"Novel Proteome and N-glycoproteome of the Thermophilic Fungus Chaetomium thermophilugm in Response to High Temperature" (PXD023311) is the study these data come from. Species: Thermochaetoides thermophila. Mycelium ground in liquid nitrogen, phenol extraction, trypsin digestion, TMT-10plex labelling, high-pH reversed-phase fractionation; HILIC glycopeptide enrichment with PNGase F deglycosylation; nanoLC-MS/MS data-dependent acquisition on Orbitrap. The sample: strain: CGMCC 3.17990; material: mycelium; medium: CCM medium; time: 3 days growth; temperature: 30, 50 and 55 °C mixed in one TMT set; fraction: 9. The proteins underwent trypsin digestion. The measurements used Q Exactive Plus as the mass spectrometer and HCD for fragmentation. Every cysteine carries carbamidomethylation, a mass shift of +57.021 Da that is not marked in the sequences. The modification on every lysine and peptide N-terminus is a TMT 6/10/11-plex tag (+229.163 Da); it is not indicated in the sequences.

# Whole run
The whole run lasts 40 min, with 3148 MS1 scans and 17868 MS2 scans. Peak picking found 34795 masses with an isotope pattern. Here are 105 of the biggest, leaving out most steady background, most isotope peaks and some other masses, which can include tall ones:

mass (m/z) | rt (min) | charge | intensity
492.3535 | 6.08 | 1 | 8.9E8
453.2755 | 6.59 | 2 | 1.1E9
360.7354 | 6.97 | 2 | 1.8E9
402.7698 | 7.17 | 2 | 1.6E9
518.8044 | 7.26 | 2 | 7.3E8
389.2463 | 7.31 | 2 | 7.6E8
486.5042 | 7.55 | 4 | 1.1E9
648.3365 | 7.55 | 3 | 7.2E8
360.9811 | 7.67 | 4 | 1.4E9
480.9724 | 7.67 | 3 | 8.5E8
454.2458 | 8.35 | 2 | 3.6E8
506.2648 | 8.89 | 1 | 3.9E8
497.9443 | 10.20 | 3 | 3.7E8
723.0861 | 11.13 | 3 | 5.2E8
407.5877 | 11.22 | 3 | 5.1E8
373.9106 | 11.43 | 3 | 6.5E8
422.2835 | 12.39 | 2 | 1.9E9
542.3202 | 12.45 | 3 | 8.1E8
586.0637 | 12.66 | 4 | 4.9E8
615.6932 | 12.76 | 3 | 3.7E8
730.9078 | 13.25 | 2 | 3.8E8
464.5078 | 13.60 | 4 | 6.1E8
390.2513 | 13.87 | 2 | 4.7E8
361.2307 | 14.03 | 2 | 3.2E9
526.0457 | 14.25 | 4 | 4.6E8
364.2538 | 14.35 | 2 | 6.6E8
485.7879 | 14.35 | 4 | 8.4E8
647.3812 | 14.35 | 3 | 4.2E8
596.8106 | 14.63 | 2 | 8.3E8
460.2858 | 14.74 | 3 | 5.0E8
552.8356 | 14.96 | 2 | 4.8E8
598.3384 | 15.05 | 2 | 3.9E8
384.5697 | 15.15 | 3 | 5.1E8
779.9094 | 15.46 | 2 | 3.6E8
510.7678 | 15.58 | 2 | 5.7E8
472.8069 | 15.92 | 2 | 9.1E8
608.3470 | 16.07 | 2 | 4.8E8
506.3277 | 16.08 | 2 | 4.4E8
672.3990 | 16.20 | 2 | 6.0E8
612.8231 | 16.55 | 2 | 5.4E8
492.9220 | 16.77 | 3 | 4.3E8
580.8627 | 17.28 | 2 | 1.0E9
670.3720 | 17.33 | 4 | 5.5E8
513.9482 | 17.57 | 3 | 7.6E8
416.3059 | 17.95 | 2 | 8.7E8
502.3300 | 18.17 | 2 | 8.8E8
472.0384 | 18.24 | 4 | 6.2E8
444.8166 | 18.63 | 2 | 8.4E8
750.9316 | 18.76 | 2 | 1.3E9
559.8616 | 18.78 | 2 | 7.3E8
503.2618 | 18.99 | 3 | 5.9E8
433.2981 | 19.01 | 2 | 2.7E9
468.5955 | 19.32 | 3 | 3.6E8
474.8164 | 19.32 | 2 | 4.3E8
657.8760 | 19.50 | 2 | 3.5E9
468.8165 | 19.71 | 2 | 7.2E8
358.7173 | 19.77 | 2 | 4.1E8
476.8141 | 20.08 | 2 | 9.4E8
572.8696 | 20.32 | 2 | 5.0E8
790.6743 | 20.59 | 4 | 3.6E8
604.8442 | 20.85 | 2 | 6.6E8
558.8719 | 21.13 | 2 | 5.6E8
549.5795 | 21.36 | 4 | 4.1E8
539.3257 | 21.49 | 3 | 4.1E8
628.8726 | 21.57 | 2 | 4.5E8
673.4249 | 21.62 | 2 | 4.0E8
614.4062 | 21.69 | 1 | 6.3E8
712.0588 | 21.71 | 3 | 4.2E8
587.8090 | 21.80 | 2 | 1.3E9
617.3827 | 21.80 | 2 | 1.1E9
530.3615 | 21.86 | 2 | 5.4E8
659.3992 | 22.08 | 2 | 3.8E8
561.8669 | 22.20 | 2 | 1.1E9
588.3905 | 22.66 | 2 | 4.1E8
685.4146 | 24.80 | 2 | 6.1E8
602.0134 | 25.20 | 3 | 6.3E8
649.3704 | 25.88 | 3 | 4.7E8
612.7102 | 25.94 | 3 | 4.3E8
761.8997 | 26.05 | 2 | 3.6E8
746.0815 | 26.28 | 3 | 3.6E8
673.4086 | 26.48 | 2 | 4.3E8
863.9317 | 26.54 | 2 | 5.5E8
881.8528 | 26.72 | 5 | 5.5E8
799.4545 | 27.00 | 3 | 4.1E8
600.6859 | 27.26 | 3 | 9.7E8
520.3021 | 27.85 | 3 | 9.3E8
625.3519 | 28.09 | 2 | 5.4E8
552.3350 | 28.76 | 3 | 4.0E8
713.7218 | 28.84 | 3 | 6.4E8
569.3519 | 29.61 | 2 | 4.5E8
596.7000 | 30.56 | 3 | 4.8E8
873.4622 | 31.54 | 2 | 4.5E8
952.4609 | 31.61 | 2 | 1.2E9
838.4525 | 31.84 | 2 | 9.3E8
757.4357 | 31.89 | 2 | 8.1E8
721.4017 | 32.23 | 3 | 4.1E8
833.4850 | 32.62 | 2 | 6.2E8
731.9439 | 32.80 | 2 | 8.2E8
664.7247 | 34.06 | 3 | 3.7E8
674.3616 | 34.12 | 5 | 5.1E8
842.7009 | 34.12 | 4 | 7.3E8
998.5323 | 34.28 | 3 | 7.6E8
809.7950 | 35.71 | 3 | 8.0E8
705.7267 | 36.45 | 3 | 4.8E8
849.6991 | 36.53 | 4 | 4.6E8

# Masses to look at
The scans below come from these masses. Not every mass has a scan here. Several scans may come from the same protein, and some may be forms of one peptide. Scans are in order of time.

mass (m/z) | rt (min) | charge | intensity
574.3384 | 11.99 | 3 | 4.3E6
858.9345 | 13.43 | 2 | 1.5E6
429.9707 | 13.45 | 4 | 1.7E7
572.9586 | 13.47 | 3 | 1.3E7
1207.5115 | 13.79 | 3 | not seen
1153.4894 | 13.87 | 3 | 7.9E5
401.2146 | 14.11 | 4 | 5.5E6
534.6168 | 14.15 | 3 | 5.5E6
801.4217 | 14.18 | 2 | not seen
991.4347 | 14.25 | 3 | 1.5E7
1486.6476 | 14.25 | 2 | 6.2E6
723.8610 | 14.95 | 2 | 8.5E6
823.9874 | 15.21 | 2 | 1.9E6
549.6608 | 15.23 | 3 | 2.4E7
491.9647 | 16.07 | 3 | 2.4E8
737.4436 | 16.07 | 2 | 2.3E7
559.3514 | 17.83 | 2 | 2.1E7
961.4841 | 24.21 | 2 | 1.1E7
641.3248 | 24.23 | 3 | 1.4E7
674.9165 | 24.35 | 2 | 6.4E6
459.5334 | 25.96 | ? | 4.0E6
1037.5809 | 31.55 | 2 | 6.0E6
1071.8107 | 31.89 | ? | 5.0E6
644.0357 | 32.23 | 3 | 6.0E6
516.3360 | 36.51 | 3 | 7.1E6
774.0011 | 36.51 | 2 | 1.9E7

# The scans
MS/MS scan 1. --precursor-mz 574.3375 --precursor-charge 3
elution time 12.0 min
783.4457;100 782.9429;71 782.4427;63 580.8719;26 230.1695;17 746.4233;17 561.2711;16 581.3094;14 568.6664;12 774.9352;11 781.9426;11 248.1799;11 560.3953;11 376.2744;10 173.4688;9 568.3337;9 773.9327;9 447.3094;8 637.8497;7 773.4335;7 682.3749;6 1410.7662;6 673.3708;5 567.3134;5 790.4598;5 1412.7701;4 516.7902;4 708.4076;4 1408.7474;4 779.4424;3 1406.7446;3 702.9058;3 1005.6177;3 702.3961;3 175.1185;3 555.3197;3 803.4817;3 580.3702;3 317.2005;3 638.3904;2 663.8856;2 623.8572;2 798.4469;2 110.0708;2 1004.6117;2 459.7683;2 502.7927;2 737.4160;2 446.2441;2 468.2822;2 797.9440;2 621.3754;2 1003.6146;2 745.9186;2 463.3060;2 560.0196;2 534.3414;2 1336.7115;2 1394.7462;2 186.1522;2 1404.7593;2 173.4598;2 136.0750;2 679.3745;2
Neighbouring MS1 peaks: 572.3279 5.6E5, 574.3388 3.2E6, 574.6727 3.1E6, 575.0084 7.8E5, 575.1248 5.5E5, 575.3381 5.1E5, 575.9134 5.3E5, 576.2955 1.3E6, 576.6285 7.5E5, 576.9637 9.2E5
Labelled peaks: 230.1695 = tag ion; 317.2005 = b1; 376.2744 = y1; 446.2441 = b2; 447.3094 = y2; 459.7683 = b4++; 516.7902 = b5++; 560.3953 = y3; 561.2711 = b3; 568.3337 = precursor-H2O+++; 568.6664 = precursor-NH3+++; 580.8719 = y6++; 581.3094 = b6++; 637.8497 = b7++; 638.3904 = y7++; 673.3708 = b8++; 702.9058 = y8++; 803.4817 = y5
Candidates: {"SEDKNELAK": "secure"}
Protein: 60S ribosomal protein L8 (CTHT_0042550, G0SAJ9, Chaetomium thermophilum)

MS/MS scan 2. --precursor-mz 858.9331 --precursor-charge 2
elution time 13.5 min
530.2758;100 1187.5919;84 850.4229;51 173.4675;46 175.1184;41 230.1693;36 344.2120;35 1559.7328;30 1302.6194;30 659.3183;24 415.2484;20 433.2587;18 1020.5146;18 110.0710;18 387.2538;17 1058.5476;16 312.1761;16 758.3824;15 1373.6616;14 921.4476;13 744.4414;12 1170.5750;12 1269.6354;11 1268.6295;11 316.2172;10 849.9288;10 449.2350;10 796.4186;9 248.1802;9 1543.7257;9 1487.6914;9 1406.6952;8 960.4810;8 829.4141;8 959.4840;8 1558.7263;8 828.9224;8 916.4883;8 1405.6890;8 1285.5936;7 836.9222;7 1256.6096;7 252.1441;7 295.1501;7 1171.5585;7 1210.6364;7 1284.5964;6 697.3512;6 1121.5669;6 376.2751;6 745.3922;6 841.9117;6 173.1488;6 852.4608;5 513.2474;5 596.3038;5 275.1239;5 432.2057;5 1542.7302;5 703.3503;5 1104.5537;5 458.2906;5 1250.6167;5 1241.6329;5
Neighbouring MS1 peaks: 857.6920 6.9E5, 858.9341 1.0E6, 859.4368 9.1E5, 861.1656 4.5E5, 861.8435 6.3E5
Labelled peaks: 110.0710 = imm H; 175.1184 = y1; 230.1693 = tag ion; 275.1239 = int HH; 295.1501 = y2-NH3; 312.1761 = y2; 316.2172 = a1; 344.2120 = b1; 387.2538 = a2; 415.2484 = b2; 432.2057 = y3-NH3; 449.2350 = y3; 513.2474 = b3-NH3; 530.2758 = b3; 596.3038 = y4; 659.3183 = b4; 697.3512 = y5; 703.3503 = b10++; 758.3824 = b5; 796.4186 = y6; 849.9288 = precursor-H2O++; 850.4229 = precursor-NH3++; 921.4476 = b6; 959.4840 = y7; 960.4810 = y7 isotope; 1020.5146 = b7; 1058.5476 = y8; 1121.5669 = b8; 1170.5750 = y9-NH3; 1187.5919 = y9; 1250.6167 = b9-H2O; 1268.6295 = b9; 1269.6354 = b9 isotope; 1284.5964 = y10-H2O; 1285.5936 = y10-NH3; 1302.6194 = y10; 1373.6616 = y11; 1405.6890 = b10; 1406.6952 = b10 isotope
Candidates: {"NAN(deam)EVYVTFHHR": "secure"}
Protein: Glucoamylase (CTHT_0002240, G0RZA2, Chaetomium thermophilum)

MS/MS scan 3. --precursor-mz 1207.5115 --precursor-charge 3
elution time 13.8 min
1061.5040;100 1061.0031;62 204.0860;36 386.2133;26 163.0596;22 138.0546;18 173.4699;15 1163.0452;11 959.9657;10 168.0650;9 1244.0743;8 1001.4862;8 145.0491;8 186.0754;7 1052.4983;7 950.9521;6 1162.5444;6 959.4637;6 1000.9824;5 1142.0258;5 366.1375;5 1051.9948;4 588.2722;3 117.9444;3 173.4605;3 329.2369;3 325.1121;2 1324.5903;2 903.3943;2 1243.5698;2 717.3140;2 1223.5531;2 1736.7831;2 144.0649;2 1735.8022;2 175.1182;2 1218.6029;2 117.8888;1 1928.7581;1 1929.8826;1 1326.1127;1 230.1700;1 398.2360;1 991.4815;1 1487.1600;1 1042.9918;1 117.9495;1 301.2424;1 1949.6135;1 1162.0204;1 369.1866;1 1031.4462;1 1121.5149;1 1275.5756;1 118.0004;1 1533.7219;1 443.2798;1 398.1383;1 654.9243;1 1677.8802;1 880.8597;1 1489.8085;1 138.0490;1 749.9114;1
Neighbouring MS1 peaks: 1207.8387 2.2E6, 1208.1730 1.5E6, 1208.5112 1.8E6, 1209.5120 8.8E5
Labelled peaks: 138.0546 = HexNAc fragment oxonium; 144.0649 = HexNAc fragment oxonium; 168.0650 = HexNAc-2H2O oxonium; 175.1182 = y1; 186.0754 = HexNAc-H2O oxonium; 204.0860 = HexNAc oxonium; 230.1700 = tag ion; 301.2424 = a1; 329.2369 = b1; 366.1375 = HexHexNAc oxonium; 369.1866 = y3-NH3; 386.2133 = y3; 443.2798 = b2; 588.2722 = y5; 717.3140 = y6; 903.3943 = y7; 959.4637 = Y0++; 959.9657 = Y0++ isotope; 1031.4462 = y8; 1061.0031 = Y1++; 1061.5040 = Y1++ isotope; 1162.5444 = Y2++; 1163.0452 = Y2++ isotope; 1243.5698 = Y3++; 1324.5903 = Y4++
Candidates: {"VNSN(HexNAc2Hex8)GSVQWESDPNR": "probable"}
Protein: Glucoamylase (CTHT_0002240, G0RZA2, Chaetomium thermophilum)

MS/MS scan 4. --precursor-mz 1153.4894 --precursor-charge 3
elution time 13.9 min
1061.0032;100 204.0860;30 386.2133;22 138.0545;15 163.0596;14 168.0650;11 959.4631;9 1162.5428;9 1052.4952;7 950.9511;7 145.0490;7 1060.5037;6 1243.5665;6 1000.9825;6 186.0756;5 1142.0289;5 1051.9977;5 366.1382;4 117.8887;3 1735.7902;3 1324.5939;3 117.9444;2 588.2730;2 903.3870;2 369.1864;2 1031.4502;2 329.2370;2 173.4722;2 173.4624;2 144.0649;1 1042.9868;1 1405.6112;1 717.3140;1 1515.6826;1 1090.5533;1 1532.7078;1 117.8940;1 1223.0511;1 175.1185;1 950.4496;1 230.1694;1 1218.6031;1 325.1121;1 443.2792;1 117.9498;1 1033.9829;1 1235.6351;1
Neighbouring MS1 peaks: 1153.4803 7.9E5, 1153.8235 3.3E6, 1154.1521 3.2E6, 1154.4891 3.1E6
Labelled peaks: 138.0545 = HexNAc fragment oxonium; 144.0649 = HexNAc fragment oxonium; 168.0650 = HexNAc-2H2O oxonium; 175.1185 = y1; 186.0756 = HexNAc-H2O oxonium; 204.0860 = HexNAc oxonium; 230.1694 = tag ion; 329.2370 = b1; 366.1382 = HexHexNAc oxonium; 369.1864 = y3-NH3; 386.2133 = y3; 443.2792 = b2; 588.2730 = y5; 717.3140 = y6; 903.3870 = y7; 959.4631 = Y0++; 1031.4502 = y8; 1061.0032 = Y1++; 1162.5428 = Y2++; 1243.5665 = Y3++; 1324.5939 = Y4++; 1405.6112 = Y5++; 1515.6826 = b12-NH3; 1532.7078 = b12
Candidates: {"VNSN(HexNAc2Hex7)GSVQWESDPNR": "probable"}
Protein: Glucoamylase (CTHT_0002240, G0RZA2, Chaetomium thermophilum)

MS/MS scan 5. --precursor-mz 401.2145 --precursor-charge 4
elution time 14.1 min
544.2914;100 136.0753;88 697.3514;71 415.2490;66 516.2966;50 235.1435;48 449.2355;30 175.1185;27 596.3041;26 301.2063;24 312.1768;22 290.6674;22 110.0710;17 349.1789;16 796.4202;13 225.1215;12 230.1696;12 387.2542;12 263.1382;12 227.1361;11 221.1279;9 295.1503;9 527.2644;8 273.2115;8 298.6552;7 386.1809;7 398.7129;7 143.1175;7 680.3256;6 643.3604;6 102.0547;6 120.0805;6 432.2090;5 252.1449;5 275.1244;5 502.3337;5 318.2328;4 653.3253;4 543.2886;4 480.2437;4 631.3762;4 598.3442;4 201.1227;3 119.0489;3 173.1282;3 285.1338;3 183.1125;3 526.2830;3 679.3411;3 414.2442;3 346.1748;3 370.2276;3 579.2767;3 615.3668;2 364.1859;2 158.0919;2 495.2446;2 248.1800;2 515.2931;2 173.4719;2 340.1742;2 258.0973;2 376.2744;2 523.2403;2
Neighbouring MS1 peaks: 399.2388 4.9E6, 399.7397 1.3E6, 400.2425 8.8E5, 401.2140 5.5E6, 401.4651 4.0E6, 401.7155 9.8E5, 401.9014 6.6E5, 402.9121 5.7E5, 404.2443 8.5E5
Against scan 2, this peptide measures about 115.02 Da lighter. Shared peaks include scan 2's y1, y2, y3, y4, y5 and y6. Shifted by that mass: that scan's b3 to 415.2490 (b2 here), b4 to 544.2914 (b3 here), b5 to 643.3604 (b4 here).
Labelled peaks: 102.0547 = imm E; 110.0710 = imm H; 120.0805 = imm F; 136.0753 = imm Y; 158.0919 = y1-NH3; 173.1282 = int VT-CO; 175.1185 = y1; 183.1125 = int VT-H2O; 201.1227 = int VT; 225.1215 = y3++; 230.1696 = tag ion; 235.1435 = int VY-CO; 263.1382 = int VY; 273.2115 = a1; 275.1244 = int HH; 285.1338 = int FH; 295.1503 = y2-NH3; 298.6552 = y4++; 301.2063 = b1; 312.1768 = y2; 340.1742 = y5-H2O++; 346.1748 = int YVT-H2O; 349.1789 = y5++; 364.1859 = int YVT; 386.1809 = int TFH; 387.2542 = a2; 398.7129 = y6++; 415.2490 = b2; 432.2090 = y3-NH3; 449.2355 = y3; 480.2437 = y7++; 516.2966 = a3; 523.2403 = int TFHH; 526.2830 = b3-H2O; 527.2644 = b3-NH3; 544.2914 = b3; 579.2767 = y4-NH3; 596.3041 = y4; 615.3668 = a4; 643.3604 = b4; 679.3411 = y5-H2O; 680.3256 = y5-NH3; 697.3514 = y5; 796.4202 = y6
Candidates: {"ANEVYVTFHHR": "secure"}
Protein: Glucoamylase (CTHT_0002240, G0RZA2, Chaetomium thermophilum)

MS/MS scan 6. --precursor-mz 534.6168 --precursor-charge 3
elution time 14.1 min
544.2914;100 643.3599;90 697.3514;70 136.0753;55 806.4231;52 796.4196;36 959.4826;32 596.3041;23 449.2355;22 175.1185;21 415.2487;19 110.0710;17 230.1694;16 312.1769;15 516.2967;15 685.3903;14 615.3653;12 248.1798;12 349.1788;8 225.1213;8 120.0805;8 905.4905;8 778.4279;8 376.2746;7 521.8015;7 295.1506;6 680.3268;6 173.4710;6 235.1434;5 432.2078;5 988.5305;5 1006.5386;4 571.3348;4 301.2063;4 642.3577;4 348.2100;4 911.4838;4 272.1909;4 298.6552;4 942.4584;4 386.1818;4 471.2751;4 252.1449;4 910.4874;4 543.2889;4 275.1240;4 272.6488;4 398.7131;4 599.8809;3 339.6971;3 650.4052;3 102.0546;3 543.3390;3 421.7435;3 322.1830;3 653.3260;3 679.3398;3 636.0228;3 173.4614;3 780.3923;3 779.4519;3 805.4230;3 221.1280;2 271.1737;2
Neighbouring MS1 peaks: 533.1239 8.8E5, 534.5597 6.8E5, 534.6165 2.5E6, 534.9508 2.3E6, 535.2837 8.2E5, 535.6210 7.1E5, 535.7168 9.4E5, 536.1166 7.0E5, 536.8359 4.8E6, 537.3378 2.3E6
The same neutral mass as scan 5, at another charge and at about the same time. Recurring here: scan 5's y3, y3++, y4, y4++, y5, y5++, y6 and y6++.
Labelled peaks: 102.0546 = imm E; 110.0710 = imm H; 120.0805 = imm F; 136.0753 = imm Y; 175.1185 = y1; 225.1213 = y3++; 230.1694 = tag ion; 275.1240 = int HH; 295.1506 = y2-NH3; 298.6552 = y4++; 301.2063 = b1; 312.1769 = y2; 349.1788 = y5++; 386.1818 = int TFH; 398.7131 = y6++; 415.2487 = b2; 432.2078 = y3-NH3; 449.2355 = y3; 516.2967 = a3; 544.2914 = b3; 596.3041 = y4; 615.3653 = a4; 643.3599 = b4; 679.3398 = y5-H2O; 680.3268 = y5-NH3; 697.3514 = y5; 778.4279 = a5; 796.4196 = y6; 806.4231 = b5; 905.4905 = b6; 942.4584 = y7-NH3; 959.4826 = y7; 988.5305 = b7-H2O; 1006.5386 = b7
Candidates: {"ANEVYVTFHHR": "secure"}
Protein: Glucoamylase (CTHT_0002240, G0RZA2, Chaetomium thermophilum)

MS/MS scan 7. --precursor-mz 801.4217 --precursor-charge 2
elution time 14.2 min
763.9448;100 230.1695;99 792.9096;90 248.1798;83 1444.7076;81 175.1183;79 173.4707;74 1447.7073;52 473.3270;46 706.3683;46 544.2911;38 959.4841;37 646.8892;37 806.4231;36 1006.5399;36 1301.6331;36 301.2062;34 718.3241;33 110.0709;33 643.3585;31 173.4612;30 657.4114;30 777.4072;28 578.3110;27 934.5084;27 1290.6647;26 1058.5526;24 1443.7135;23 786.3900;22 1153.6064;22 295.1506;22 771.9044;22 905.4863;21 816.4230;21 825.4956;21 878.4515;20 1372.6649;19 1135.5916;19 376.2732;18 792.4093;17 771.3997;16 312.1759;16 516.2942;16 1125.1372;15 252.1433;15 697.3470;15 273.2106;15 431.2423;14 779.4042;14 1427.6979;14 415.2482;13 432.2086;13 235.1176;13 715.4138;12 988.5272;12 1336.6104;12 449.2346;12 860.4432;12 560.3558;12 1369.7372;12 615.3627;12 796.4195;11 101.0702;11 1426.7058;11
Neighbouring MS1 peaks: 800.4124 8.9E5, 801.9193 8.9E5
Same neutral mass as scan 5, at another charge and at about the same time. Shared peaks include that scan's b2, b3, b4, y1, y2, y3, y5 and y6.
Labelled peaks: 110.0709 = imm H; 175.1183 = y1; 230.1695 = tag ion; 273.2106 = a1; 295.1506 = y2-NH3; 301.2062 = b1; 312.1759 = y2; 415.2482 = b2; 432.2086 = y3-NH3; 449.2346 = y3; 516.2942 = a3; 544.2911 = b3; 615.3627 = a4; 643.3585 = b4; 697.3470 = y5; 792.4093 = precursor-H2O++; 792.9096 = precursor-NH3++; 796.4195 = y6; 806.4231 = b5; 905.4863 = b6; 959.4841 = y7; 988.5272 = b7-H2O; 1006.5399 = b7; 1058.5526 = y8; 1135.5916 = b8-H2O; 1153.6064 = b8; 1290.6647 = b9; 1301.6331 = y10
Candidates: {"ANEVYVTFHHR": "secure"}
Protein: Glucoamylase (CTHT_0002240, G0RZA2, Chaetomium thermophilum)

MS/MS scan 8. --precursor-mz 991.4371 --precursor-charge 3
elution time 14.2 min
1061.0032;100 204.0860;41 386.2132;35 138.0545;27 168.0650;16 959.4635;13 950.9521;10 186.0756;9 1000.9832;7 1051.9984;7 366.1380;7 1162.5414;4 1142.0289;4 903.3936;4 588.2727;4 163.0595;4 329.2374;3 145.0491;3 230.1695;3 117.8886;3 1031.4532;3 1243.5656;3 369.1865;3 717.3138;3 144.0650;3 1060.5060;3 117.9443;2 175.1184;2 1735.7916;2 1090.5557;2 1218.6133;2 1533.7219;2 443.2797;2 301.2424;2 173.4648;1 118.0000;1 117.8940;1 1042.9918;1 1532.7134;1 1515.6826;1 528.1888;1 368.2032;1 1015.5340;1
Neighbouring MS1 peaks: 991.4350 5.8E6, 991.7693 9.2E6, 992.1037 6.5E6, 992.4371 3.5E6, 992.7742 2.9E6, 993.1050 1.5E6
Labelled peaks: 138.0545 = HexNAc fragment oxonium; 144.0650 = HexNAc fragment oxonium; 168.0650 = HexNAc-2H2O oxonium; 175.1184 = y1; 186.0756 = HexNAc-H2O oxonium; 204.0860 = HexNAc oxonium; 230.1695 = tag ion; 301.2424 = a1; 329.2374 = b1; 366.1380 = HexHexNAc oxonium; 368.2032 = y3-H2O; 369.1865 = y3-NH3; 386.2132 = y3; 443.2797 = b2; 528.1888 = Hex2HexNAc oxonium; 588.2727 = y5; 717.3138 = y6; 903.3936 = y7; 959.4635 = Y0++; 1015.5340 = b8; 1031.4532 = y8; 1061.0032 = Y1++; 1162.5414 = Y2++; 1243.5656 = Y3++; 1515.6826 = b12-NH3; 1532.7134 = b12; 1533.7219 = b12 isotope
Candidates: {"VNSN(HexNAc2Hex4)GSVQWESDPNR": "probable"}
Protein: Glucoamylase (CTHT_0002240, G0RZA2, Chaetomium thermophilum)

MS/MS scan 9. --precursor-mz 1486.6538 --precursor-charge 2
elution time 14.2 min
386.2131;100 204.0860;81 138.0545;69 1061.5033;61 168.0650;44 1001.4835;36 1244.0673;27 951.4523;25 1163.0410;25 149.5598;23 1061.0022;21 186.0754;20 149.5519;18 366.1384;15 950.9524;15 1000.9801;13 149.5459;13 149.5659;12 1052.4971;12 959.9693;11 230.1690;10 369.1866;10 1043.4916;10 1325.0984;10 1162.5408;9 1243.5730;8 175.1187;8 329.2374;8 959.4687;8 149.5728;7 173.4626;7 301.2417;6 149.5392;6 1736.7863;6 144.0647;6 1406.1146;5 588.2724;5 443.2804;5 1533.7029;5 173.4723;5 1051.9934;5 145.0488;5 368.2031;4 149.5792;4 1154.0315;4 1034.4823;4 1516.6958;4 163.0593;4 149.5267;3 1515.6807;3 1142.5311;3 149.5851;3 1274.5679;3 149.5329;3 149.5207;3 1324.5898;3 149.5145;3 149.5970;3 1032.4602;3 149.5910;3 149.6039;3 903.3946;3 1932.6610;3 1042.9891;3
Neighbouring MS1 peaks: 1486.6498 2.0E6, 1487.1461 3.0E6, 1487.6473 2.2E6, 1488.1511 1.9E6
Labelled peaks: 138.0545 = HexNAc fragment oxonium; 144.0647 = HexNAc fragment oxonium; 168.0650 = HexNAc-2H2O oxonium; 175.1187 = y1; 186.0754 = HexNAc-H2O oxonium; 204.0860 = HexNAc oxonium; 230.1690 = tag ion; 301.2417 = a1; 329.2374 = b1; 366.1384 = HexHexNAc oxonium; 368.2031 = y3-H2O; 369.1866 = y3-NH3; 386.2131 = y3; 443.2804 = b2; 588.2724 = y5; 903.3946 = y7; 959.4687 = Y0++; 959.9693 = Y0++ isotope; 1061.0022 = Y1++; 1162.5408 = Y2++; 1243.5730 = Y3++; 1274.5679 = y11; 1324.5898 = Y4++; 1515.6807 = b12-NH3; 1516.6958 = b12-NH3 isotope
Candidates: {"VNSN(HexNAc2Hex4)GSVQWESDPNR": "probable"}
Protein: Glucoamylase (CTHT_0002240, G0RZA2, Chaetomium thermophilum)

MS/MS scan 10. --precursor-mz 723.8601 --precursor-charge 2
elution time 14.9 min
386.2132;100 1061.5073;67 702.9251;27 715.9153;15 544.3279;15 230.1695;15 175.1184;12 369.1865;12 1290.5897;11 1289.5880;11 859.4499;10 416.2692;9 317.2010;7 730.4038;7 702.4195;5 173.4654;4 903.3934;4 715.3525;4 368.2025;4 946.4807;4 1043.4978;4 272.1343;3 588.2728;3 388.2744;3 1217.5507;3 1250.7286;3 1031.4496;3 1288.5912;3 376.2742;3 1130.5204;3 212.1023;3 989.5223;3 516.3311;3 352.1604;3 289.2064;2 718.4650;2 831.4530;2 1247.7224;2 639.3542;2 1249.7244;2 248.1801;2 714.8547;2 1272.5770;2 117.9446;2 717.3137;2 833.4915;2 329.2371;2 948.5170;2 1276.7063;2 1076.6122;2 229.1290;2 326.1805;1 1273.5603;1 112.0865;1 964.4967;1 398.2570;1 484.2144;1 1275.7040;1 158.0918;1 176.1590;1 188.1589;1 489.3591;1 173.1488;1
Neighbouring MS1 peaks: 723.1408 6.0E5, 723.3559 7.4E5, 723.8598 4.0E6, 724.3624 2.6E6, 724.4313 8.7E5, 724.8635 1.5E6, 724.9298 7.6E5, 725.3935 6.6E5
Labelled peaks: 112.0865 = imm R-NH3; 158.0918 = y1-NH3; 175.1184 = y1; 212.1023 = int PN; 230.1695 = tag ion; 272.1343 = y2-NH3; 289.2064 = a1; 317.2010 = b1; 368.2025 = y3-H2O; 369.1865 = y3-NH3; 386.2132 = y3; 388.2744 = a2; 398.2570 = b2-H2O; 416.2692 = b2; 484.2144 = y4-NH3; 516.3311 = a3; 544.3279 = b3; 588.2728 = y5; 714.8547 = precursor-H2O++; 715.3525 = precursor-NH3++; 717.3137 = y6; 730.4038 = b4; 831.4530 = a5; 859.4499 = b5; 903.3934 = y7; 946.4807 = b6; 1031.4496 = y8; 1043.4978 = b7-H2O; 1061.5073 = b7; 1130.5204 = y9
Candidates: {"SVQWESDPNR": "secure"}
Protein: Glucoamylase (CTHT_0002240, G0RZA2, Chaetomium thermophilum)

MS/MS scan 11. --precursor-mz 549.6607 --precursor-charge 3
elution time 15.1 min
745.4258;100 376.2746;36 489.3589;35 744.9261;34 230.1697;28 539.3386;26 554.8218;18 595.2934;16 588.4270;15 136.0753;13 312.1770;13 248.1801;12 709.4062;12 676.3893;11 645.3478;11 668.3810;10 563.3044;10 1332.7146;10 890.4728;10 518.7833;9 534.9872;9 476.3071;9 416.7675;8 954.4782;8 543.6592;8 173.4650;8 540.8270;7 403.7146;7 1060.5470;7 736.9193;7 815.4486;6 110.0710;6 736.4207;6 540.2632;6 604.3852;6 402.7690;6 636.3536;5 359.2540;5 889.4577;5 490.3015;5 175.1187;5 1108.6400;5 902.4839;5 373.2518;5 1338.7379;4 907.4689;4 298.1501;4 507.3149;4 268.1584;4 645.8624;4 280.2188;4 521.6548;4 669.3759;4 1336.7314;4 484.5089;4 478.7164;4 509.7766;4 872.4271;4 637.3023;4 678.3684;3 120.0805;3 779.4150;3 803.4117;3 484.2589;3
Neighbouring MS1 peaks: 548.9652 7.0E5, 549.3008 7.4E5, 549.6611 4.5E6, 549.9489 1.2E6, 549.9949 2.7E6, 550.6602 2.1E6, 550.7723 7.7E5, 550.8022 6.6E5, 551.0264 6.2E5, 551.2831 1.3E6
Labelled peaks: 120.0805 = imm F; 136.0753 = imm Y; 230.1697 = tag ion; 373.2518 = b3++; 376.2746 = y1; 416.7675 = b4++; 490.3015 = b5++; 539.3386 = y2; 543.6592 = precursor-H2O+++; 554.8218 = b6++; 636.3536 = b7++; 668.3810 = y3; 815.4486 = y4; 902.4839 = y5; 1060.5470 = y7; 1108.6400 = b6
Candidates: {"KGTSFEYK": "secure"}
Protein: Glucoamylase (CTHT_0002240, G0RZA2, Chaetomium thermophilum)

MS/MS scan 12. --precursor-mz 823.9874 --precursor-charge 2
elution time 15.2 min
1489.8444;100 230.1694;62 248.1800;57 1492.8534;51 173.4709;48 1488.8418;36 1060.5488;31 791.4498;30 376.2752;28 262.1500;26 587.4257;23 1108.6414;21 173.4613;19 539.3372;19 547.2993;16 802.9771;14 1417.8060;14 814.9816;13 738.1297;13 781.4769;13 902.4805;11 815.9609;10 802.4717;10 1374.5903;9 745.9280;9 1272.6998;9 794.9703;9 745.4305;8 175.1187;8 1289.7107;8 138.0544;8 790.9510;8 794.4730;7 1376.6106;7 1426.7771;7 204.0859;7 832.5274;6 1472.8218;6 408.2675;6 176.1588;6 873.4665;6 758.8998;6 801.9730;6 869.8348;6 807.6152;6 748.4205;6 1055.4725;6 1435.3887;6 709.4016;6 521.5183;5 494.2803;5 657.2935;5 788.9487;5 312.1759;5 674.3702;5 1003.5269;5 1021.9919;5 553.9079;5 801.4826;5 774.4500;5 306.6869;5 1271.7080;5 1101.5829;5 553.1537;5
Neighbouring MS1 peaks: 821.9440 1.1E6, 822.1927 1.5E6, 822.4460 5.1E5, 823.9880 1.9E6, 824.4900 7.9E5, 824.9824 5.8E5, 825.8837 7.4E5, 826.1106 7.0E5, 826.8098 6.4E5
Same neutral mass as scan 11, at another charge and at about the same time. Shared peaks include that scan's b6, y1, y2, y5 and y7.
Labelled peaks: 230.1694 = tag ion; 376.2752 = y1; 539.3372 = y2; 587.4257 = b1; 814.9816 = precursor-H2O++; 832.5274 = b4; 902.4805 = y5; 1003.5269 = y6; 1060.5488 = y7; 1108.6414 = b6; 1271.7080 = b7
Candidates: {"KGTSFEYK": "secure"}
Protein: Glucoamylase (CTHT_0002240, G0RZA2, Chaetomium thermophilum)

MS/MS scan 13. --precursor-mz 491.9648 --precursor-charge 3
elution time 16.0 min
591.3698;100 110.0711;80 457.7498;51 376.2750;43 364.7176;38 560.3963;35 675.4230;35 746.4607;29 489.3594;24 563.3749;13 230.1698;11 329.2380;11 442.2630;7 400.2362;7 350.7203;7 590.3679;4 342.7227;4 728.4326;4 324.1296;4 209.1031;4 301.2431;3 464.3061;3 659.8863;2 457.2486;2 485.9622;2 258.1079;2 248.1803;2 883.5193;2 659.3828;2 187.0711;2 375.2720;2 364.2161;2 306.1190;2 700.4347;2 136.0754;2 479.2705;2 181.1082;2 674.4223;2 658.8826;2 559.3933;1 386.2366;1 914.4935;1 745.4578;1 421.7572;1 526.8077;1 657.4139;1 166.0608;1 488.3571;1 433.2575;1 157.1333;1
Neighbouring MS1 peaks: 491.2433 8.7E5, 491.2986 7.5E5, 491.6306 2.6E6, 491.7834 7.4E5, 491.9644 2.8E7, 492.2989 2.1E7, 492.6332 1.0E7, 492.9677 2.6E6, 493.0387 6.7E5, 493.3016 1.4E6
Labelled peaks: 110.0711 = imm H; 136.0754 = imm Y; 181.1082 = int HA-CO; 187.0711 = int AD; 209.1031 = int HA; 230.1698 = tag ion; 258.1079 = int ADA; 301.2431 = a1; 324.1296 = int HAD; 329.2380 = b1; 364.7176 = b4++; 376.2750 = y1; 400.2362 = b5++; 433.2575 = y6-H2O++; 442.2630 = y6++; 457.7498 = b6++; 464.3061 = a2; 485.9622 = precursor-H2O+++; 489.3594 = y2; 560.3963 = y3; 563.3749 = a3; 591.3698 = b3; 657.4139 = y4-H2O; 675.4230 = y4; 700.4347 = a4; 728.4326 = b4; 746.4607 = y5; 883.5193 = y6; 914.4935 = b6
Candidates: {"VYVHADAIK": "secure"}
Protein: alpha-amylase (CTHT_0020660, G0S3D9, Chaetomium thermophilum)

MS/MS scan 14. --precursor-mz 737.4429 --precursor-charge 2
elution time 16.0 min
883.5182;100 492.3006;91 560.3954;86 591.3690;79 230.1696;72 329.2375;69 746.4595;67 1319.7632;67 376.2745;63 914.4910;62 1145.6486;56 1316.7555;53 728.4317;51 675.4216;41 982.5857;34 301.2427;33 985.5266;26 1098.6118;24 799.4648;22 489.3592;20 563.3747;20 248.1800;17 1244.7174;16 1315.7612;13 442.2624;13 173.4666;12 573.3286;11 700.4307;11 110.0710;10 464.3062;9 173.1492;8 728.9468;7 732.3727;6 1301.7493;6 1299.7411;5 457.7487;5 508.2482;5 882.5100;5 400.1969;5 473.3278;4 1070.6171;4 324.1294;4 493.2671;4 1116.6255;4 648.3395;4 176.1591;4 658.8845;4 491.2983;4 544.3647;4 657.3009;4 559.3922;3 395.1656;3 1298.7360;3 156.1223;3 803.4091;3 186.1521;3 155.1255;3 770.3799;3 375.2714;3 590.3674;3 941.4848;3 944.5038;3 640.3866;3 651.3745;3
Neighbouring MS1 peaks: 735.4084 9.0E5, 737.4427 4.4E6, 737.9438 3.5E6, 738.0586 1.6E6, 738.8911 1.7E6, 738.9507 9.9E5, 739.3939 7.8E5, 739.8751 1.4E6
The same neutral mass as scan 13, at another charge and at about the same time. Recurring here: scan 13's b6++, y1, y2, y3, y4, y5, y6 and y6++.
Labelled peaks: 110.0710 = imm H; 230.1696 = tag ion; 301.2427 = a1; 324.1294 = int HAD; 329.2375 = b1; 376.2745 = y1; 395.1656 = int HADA; 400.1969 = int YVH; 442.2624 = y6++; 457.7487 = b6++; 464.3062 = a2; 489.3592 = y2; 492.3006 = b2; 493.2671 = b7++; 560.3954 = y3; 563.3747 = a3; 573.3286 = y8++; 591.3690 = b3; 675.4216 = y4; 700.4307 = a4; 728.4317 = b4; 746.4595 = y5; 799.4648 = b5; 883.5182 = y6; 914.4910 = b6; 982.5857 = y7; 985.5266 = b7; 1070.6171 = a8; 1098.6118 = b8; 1145.6486 = y8
Candidates: {"VYVHADAIK": "secure"}
Protein: alpha-amylase (CTHT_0020660, G0S3D9, Chaetomium thermophilum)

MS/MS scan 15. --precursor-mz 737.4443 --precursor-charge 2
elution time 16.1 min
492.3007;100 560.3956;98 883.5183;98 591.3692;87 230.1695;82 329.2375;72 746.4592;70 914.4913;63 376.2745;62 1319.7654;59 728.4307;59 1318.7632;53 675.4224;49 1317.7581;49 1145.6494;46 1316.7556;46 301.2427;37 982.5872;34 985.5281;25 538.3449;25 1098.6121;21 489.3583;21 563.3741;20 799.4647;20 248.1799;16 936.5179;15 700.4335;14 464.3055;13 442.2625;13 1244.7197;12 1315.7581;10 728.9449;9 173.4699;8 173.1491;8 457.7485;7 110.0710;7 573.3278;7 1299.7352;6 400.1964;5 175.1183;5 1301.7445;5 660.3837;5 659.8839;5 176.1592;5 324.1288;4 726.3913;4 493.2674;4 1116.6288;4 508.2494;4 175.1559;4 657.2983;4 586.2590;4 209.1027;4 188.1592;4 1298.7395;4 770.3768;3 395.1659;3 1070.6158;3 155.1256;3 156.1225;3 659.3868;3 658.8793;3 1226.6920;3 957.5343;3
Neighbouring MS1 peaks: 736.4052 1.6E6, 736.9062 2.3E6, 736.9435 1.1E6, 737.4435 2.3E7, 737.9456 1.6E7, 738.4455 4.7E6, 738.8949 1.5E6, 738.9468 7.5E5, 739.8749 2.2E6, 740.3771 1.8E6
Same neutral mass as scan 13, at another charge and at about the same time. Shared peaks include scan 13's b6++, y1, y2, y3, y4, y5, y6 and y6++.
Labelled peaks: 110.0710 = imm H; 209.1027 = int HA; 230.1695 = tag ion; 301.2427 = a1; 324.1288 = int HAD; 329.2375 = b1; 376.2745 = y1; 395.1659 = int HADA; 400.1964 = int YVH; 442.2625 = y6++; 457.7485 = b6++; 464.3055 = a2; 489.3583 = y2; 492.3007 = b2; 493.2674 = b7++; 560.3956 = y3; 563.3741 = a3; 573.3278 = y8++; 591.3692 = b3; 675.4224 = y4; 700.4335 = a4; 728.4307 = b4; 746.4592 = y5; 799.4647 = b5; 883.5183 = y6; 914.4913 = b6; 957.5343 = a7; 982.5872 = y7; 985.5281 = b7; 1070.6158 = a8; 1098.6121 = b8; 1145.6494 = y8
Candidates: {"VYVHADAIK": "secure"}
Protein: alpha-amylase (CTHT_0020660, G0S3D9, Chaetomium thermophilum)

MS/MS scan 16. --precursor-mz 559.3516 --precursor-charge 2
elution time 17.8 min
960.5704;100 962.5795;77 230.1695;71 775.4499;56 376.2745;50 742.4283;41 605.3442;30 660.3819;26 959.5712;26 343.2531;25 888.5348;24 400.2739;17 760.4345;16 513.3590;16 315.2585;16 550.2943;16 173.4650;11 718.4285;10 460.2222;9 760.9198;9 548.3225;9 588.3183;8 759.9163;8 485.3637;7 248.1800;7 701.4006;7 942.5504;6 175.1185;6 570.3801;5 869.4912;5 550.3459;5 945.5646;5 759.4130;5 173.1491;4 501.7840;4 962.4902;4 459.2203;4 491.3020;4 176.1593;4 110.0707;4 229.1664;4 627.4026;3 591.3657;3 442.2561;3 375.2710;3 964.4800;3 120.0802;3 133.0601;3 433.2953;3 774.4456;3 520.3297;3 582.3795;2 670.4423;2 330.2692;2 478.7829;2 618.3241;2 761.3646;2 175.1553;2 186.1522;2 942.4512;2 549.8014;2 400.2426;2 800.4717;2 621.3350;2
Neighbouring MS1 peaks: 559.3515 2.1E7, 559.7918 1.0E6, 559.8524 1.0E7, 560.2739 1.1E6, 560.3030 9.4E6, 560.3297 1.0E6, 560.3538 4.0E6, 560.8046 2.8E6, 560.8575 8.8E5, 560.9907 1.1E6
Labelled peaks: 230.1695 = tag ion; 315.2585 = a1; 343.2531 = b1; 376.2745 = y1; 400.2739 = b2; 485.3637 = a3; 491.3020 = y2; 513.3590 = b3; 548.3225 = y3; 550.3459 = precursor-H2O++; 570.3801 = b4; 588.3183 = y4-NH3; 605.3442 = y4; 627.4026 = b5; 701.4006 = y5-NH3; 718.4285 = y5; 742.4283 = b6; 775.4499 = y6
Candidates: {"LGLGGDK": "secure"}
Protein: ubiquitinyl hydrolase 1 (CTHT_0061210, G0SF90, Chaetomium thermophilum)

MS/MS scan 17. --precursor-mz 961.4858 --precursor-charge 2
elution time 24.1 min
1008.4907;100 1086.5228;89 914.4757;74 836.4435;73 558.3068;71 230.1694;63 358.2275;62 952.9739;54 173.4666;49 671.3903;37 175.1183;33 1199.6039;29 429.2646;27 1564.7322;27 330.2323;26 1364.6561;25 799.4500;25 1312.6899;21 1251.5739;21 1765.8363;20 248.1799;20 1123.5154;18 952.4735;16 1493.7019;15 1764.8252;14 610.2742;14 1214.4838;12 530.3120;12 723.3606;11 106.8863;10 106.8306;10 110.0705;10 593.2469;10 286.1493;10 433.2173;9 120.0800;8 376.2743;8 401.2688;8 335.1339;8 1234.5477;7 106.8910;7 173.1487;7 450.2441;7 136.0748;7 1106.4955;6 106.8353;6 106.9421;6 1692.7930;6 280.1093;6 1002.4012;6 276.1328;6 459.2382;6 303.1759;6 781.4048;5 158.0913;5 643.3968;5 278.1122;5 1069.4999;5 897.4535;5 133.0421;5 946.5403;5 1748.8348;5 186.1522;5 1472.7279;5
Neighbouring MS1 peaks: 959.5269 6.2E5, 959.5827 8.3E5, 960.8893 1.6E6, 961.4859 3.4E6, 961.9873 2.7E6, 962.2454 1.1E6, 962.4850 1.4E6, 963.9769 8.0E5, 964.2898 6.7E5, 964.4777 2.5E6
Labelled peaks: 120.0800 = imm F; 133.0421 = imm C(cam); 158.0913 = y1-NH3; 175.1183 = y1; 230.1694 = tag ion; 276.1328 = int FQ; 286.1493 = y2-NH3; 303.1759 = y2; 330.2323 = a1; 358.2275 = b1; 401.2688 = a2; 429.2646 = b2; 433.2173 = y3-NH3; 450.2441 = y3; 530.3120 = a3; 558.3068 = b3; 593.2469 = y4-NH3; 610.2742 = y4; 643.3968 = a4; 671.3903 = b4; 723.3606 = y5; 799.4500 = b5; 836.4435 = y6; 897.4535 = b6-NH3; 914.4757 = b6; 952.4735 = precursor-H2O++; 952.9739 = precursor-NH3++; 1008.4907 = y8; 1069.4999 = b8-NH3; 1086.5228 = b8; 1106.4955 = y9-NH3; 1123.5154 = y9; 1199.6039 = b9; 1234.5477 = y10-NH3; 1251.5739 = y10; 1312.6899 = b10; 1364.6561 = y11; 1472.7279 = b11; 1493.7019 = y12; 1564.7322 = y13
Candidates: {"QAELQDGDIICFQR": "secure"}
Protein: ubiquitinyl hydrolase 1 (CTHT_0061210, G0SF90, Chaetomium thermophilum)

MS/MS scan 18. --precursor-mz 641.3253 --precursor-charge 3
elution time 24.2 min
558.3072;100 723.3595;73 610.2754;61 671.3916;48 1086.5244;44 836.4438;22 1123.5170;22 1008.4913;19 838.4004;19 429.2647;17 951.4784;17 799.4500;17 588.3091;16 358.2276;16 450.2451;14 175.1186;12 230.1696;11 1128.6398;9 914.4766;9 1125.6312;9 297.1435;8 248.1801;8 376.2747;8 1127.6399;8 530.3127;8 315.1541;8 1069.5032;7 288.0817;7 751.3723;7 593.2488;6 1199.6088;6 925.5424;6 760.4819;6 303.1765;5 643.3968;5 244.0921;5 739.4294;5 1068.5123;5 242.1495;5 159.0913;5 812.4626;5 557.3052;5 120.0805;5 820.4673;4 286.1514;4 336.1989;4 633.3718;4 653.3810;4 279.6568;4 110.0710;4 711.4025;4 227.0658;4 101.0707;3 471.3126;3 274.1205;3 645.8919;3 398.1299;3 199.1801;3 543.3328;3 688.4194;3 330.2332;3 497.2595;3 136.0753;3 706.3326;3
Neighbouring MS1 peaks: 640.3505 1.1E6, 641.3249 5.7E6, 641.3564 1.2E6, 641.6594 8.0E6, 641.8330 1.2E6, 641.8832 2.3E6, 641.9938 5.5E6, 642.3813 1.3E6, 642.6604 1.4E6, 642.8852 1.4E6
Same neutral mass as scan 17, in a different charge state and at about the same time. The peaks in common include scan 17's y1, y2, y3, y4, y5, y6, y8 and y9.
Labelled peaks: 101.0707 = imm Q; 120.0805 = imm F; 175.1186 = y1; 230.1696 = tag ion; 242.1495 = int LQ; 244.0921 = int QD; 274.1205 = int IC; 286.1514 = y2-NH3; 288.0817 = int DGD; 303.1765 = y2; 330.2332 = a1; 358.2276 = b1; 429.2647 = b2; 450.2451 = y3; 530.3127 = a3; 558.3072 = b3; 593.2488 = y4-NH3; 610.2754 = y4; 643.3968 = a4; 653.3810 = b4-H2O; 671.3916 = b4; 706.3326 = y5-NH3; 723.3595 = y5; 799.4500 = b5; 836.4438 = y6; 914.4766 = b6; 951.4784 = y7; 1008.4913 = y8; 1068.5123 = b8-H2O; 1069.5032 = b8-NH3; 1086.5244 = b8; 1123.5170 = y9; 1199.6088 = b9
Candidates: {"QAELQDGDIICFQR": "secure"}
Protein: ubiquitinyl hydrolase 1 (CTHT_0061210, G0SF90, Chaetomium thermophilum)

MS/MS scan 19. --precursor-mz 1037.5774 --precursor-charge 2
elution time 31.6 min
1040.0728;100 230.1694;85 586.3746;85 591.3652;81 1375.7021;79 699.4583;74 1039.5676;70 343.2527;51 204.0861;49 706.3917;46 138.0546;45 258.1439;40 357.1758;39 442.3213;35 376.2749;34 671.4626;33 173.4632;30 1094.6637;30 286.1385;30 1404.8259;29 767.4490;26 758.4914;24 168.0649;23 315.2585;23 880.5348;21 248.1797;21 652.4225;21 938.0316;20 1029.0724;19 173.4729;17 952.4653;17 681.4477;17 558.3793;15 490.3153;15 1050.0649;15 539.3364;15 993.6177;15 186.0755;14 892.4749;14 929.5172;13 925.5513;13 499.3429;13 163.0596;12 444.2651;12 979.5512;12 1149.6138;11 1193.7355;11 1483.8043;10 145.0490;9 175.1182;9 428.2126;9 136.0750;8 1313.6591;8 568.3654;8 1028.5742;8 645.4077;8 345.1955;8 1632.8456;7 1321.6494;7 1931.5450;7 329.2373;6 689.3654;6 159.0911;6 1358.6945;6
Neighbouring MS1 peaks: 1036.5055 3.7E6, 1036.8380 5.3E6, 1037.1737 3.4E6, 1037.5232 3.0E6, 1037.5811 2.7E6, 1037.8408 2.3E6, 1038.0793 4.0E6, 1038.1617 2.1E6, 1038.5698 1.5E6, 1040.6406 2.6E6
Labelled peaks: 159.0911 = imm W; 230.1694 = tag ion; 258.1439 = int GSI; 315.2585 = a1; 343.2527 = b1; 376.2749 = y1; 442.3213 = b2; 490.3153 = y2; 499.3429 = b3; 558.3793 = a4; 568.3654 = b4-H2O; 586.3746 = b4; 591.3652 = y3; 671.4626 = a5; 681.4477 = b5-H2O; 689.3654 = y4-NH3; 699.4583 = b5; 706.3917 = y4; 892.4749 = y5; 925.5513 = b7; 1028.5742 = precursor-H2O++; 1029.0724 = precursor-NH3++; 1149.6138 = y8; 1375.7021 = y10; 1483.8043 = b12; 1632.8456 = y13
Candidates: {"LVGSIPELGSWN(deam)TNK": "secure"}
Protein: Glucoamylase (CTHT_0002240, G0RZA2, Chaetomium thermophilum)

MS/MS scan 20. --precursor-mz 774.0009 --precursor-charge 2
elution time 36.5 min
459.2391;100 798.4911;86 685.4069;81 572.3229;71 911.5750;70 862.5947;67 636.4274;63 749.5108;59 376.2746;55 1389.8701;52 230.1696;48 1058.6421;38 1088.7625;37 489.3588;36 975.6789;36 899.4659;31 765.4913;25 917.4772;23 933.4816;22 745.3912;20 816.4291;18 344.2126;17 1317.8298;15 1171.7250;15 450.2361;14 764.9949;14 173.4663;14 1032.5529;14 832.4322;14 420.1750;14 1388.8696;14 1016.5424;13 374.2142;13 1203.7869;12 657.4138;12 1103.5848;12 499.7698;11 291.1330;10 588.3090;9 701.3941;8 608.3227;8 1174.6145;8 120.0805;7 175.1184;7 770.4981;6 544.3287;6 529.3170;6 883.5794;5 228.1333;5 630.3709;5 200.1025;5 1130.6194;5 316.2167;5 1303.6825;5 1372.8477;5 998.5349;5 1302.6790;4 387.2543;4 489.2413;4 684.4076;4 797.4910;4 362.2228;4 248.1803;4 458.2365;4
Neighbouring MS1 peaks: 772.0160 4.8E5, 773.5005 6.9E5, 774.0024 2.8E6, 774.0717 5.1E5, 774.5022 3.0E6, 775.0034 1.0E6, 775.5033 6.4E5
Labelled peaks: 120.0805 = imm F; 230.1696 = tag ion; 316.2167 = a1; 344.2126 = b1; 376.2746 = y1; 459.2391 = b2; 489.3588 = y2; 544.3287 = a3; 572.3229 = b3; 636.4274 = y3; 657.4138 = a4; 685.4069 = b4; 749.5108 = y4; 764.9949 = precursor-H2O++; 765.4913 = precursor-NH3++; 770.4981 = a5; 798.4911 = b5; 862.5947 = y5; 883.5794 = a6; 911.5750 = b6; 975.6789 = y6; 1058.6421 = b7; 1088.7625 = y7; 1171.7250 = b8; 1203.7869 = y8
Candidates: {"NDLILLFLK": "secure"}
Protein: ubiquitinyl hydrolase 1 (CTHT_0061210, G0SF90, Chaetomium thermophilum)
Apparently also in the isolation window: LDATDATVQAAVTMLVDQAR, charge 3, m/z 773.41; its peaks: 175.1184 = y1; 374.2142 = y3; 489.2413 = y4; 529.3170 = b3; 588.3090 = y5; 701.3941 = y6; 745.3912 = b5; 816.4291 = b6; 832.4322 = y7; 917.4772 = b7; 933.4816 = y8; 1016.5424 = b8; 1032.5529 = y9; 1103.5848 = y10; 1302.6790 = y12

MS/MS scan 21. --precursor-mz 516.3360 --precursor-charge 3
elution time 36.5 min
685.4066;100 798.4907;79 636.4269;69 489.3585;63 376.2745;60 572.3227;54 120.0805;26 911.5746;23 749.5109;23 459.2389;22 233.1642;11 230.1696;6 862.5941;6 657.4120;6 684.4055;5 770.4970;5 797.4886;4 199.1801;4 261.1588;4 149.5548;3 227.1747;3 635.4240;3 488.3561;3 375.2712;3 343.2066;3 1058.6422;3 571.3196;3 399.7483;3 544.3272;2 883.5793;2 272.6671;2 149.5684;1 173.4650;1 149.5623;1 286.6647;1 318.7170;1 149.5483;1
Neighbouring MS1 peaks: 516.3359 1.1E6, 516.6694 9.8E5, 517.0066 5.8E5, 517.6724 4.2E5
The same neutral mass as scan 20, in a different charge state and at about the same time. Recurring here: that scan's b5, b6, b7, y1, y2, y3, y4 and y5.
Labelled peaks: 120.0805 = imm F; 199.1801 = int LI-CO; 227.1747 = int LI; 230.1696 = tag ion; 233.1642 = int LF-CO; 261.1588 = int LF; 318.7170 = y3++; 376.2745 = y1; 459.2389 = b2; 489.3585 = y2; 544.3272 = a3; 572.3227 = b3; 636.4269 = y3; 657.4120 = a4; 685.4066 = b4; 749.5109 = y4; 770.4970 = a5; 798.4907 = b5; 862.5941 = y5; 883.5793 = a6; 911.5746 = b6; 1058.6422 = b7
Candidates: {"NDLILLFLK": "secure"}
Protein: ubiquitinyl hydrolase 1 (CTHT_0061210, G0SF90, Chaetomium thermophilum)

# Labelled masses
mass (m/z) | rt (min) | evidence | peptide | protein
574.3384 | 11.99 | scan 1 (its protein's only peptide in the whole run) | SEDKNELAK | 60S ribosomal protein L8 (G0SAJ9) (rests on one peptide)
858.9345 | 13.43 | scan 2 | NAN(deam)EVYVTFHHR | Glucoamylase (G0RZA2)
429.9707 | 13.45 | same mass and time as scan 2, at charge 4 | NAN(deam)EVYVTFHHR | Glucoamylase (G0RZA2)
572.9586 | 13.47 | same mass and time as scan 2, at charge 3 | NAN(deam)EVYVTFHHR | Glucoamylase (G0RZA2)
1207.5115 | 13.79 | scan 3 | VNSN(HexNAc2Hex8)GSVQWESDPNR | Glucoamylase (G0RZA2)
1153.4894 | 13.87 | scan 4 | VNSN(HexNAc2Hex7)GSVQWESDPNR | Glucoamylase (G0RZA2)
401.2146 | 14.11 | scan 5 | ANEVYVTFHHR | Glucoamylase (G0RZA2)
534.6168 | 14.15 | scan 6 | ANEVYVTFHHR | Glucoamylase (G0RZA2)
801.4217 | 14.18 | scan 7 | ANEVYVTFHHR | Glucoamylase (G0RZA2)
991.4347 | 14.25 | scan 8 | VNSN(HexNAc2Hex4)GSVQWESDPNR | Glucoamylase (G0RZA2)
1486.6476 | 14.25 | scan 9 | VNSN(HexNAc2Hex4)GSVQWESDPNR | Glucoamylase (G0RZA2)
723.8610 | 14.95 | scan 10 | SVQWESDPNR | Glucoamylase (G0RZA2)
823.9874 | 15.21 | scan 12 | KGTSFEYK | Glucoamylase (G0RZA2)
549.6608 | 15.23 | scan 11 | KGTSFEYK | Glucoamylase (G0RZA2)
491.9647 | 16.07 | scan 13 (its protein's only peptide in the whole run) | VYVHADAIK | alpha-amylase (G0S3D9) (rests on one peptide)
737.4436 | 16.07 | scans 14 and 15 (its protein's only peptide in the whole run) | VYVHADAIK | alpha-amylase (G0S3D9) (rests on one peptide)
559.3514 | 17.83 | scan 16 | LGLGGDK | ubiquitinyl hydrolase 1 (G0SF90)
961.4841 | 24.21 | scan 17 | QAELQDGDIICFQR | ubiquitinyl hydrolase 1 (G0SF90)
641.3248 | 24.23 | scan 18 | QAELQDGDIICFQR | ubiquitinyl hydrolase 1 (G0SF90)
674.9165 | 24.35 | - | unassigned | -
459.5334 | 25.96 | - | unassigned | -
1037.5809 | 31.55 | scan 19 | LVGSIPELGSWN(deam)TNK | Glucoamylase (G0RZA2)
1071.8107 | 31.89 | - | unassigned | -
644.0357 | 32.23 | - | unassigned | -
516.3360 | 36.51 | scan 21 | NDLILLFLK | ubiquitinyl hydrolase 1 (G0SF90)
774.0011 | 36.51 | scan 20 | NDLILLFLK | ubiquitinyl hydrolase 1 (G0SF90)

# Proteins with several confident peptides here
- Scans 2, 3, 4, 5, 6, 7, 8, 9, 10, 11, 12 and 19: 6 peptides of Glucoamylase (CTHT_0002240, G0RZA2, Chaetomium thermophilum). These scans cover residues 561-572, 583-597, 622-629 and 633-647 of its 667 residues.
- Scans 16, 17, 18, 20 and 21: 3 peptides of ubiquitinyl hydrolase 1 (CTHT_0061210, G0SF90, Chaetomium thermophilum). These scans cover residues 753-761, 829-842 and 850-856 of its 1195 residues.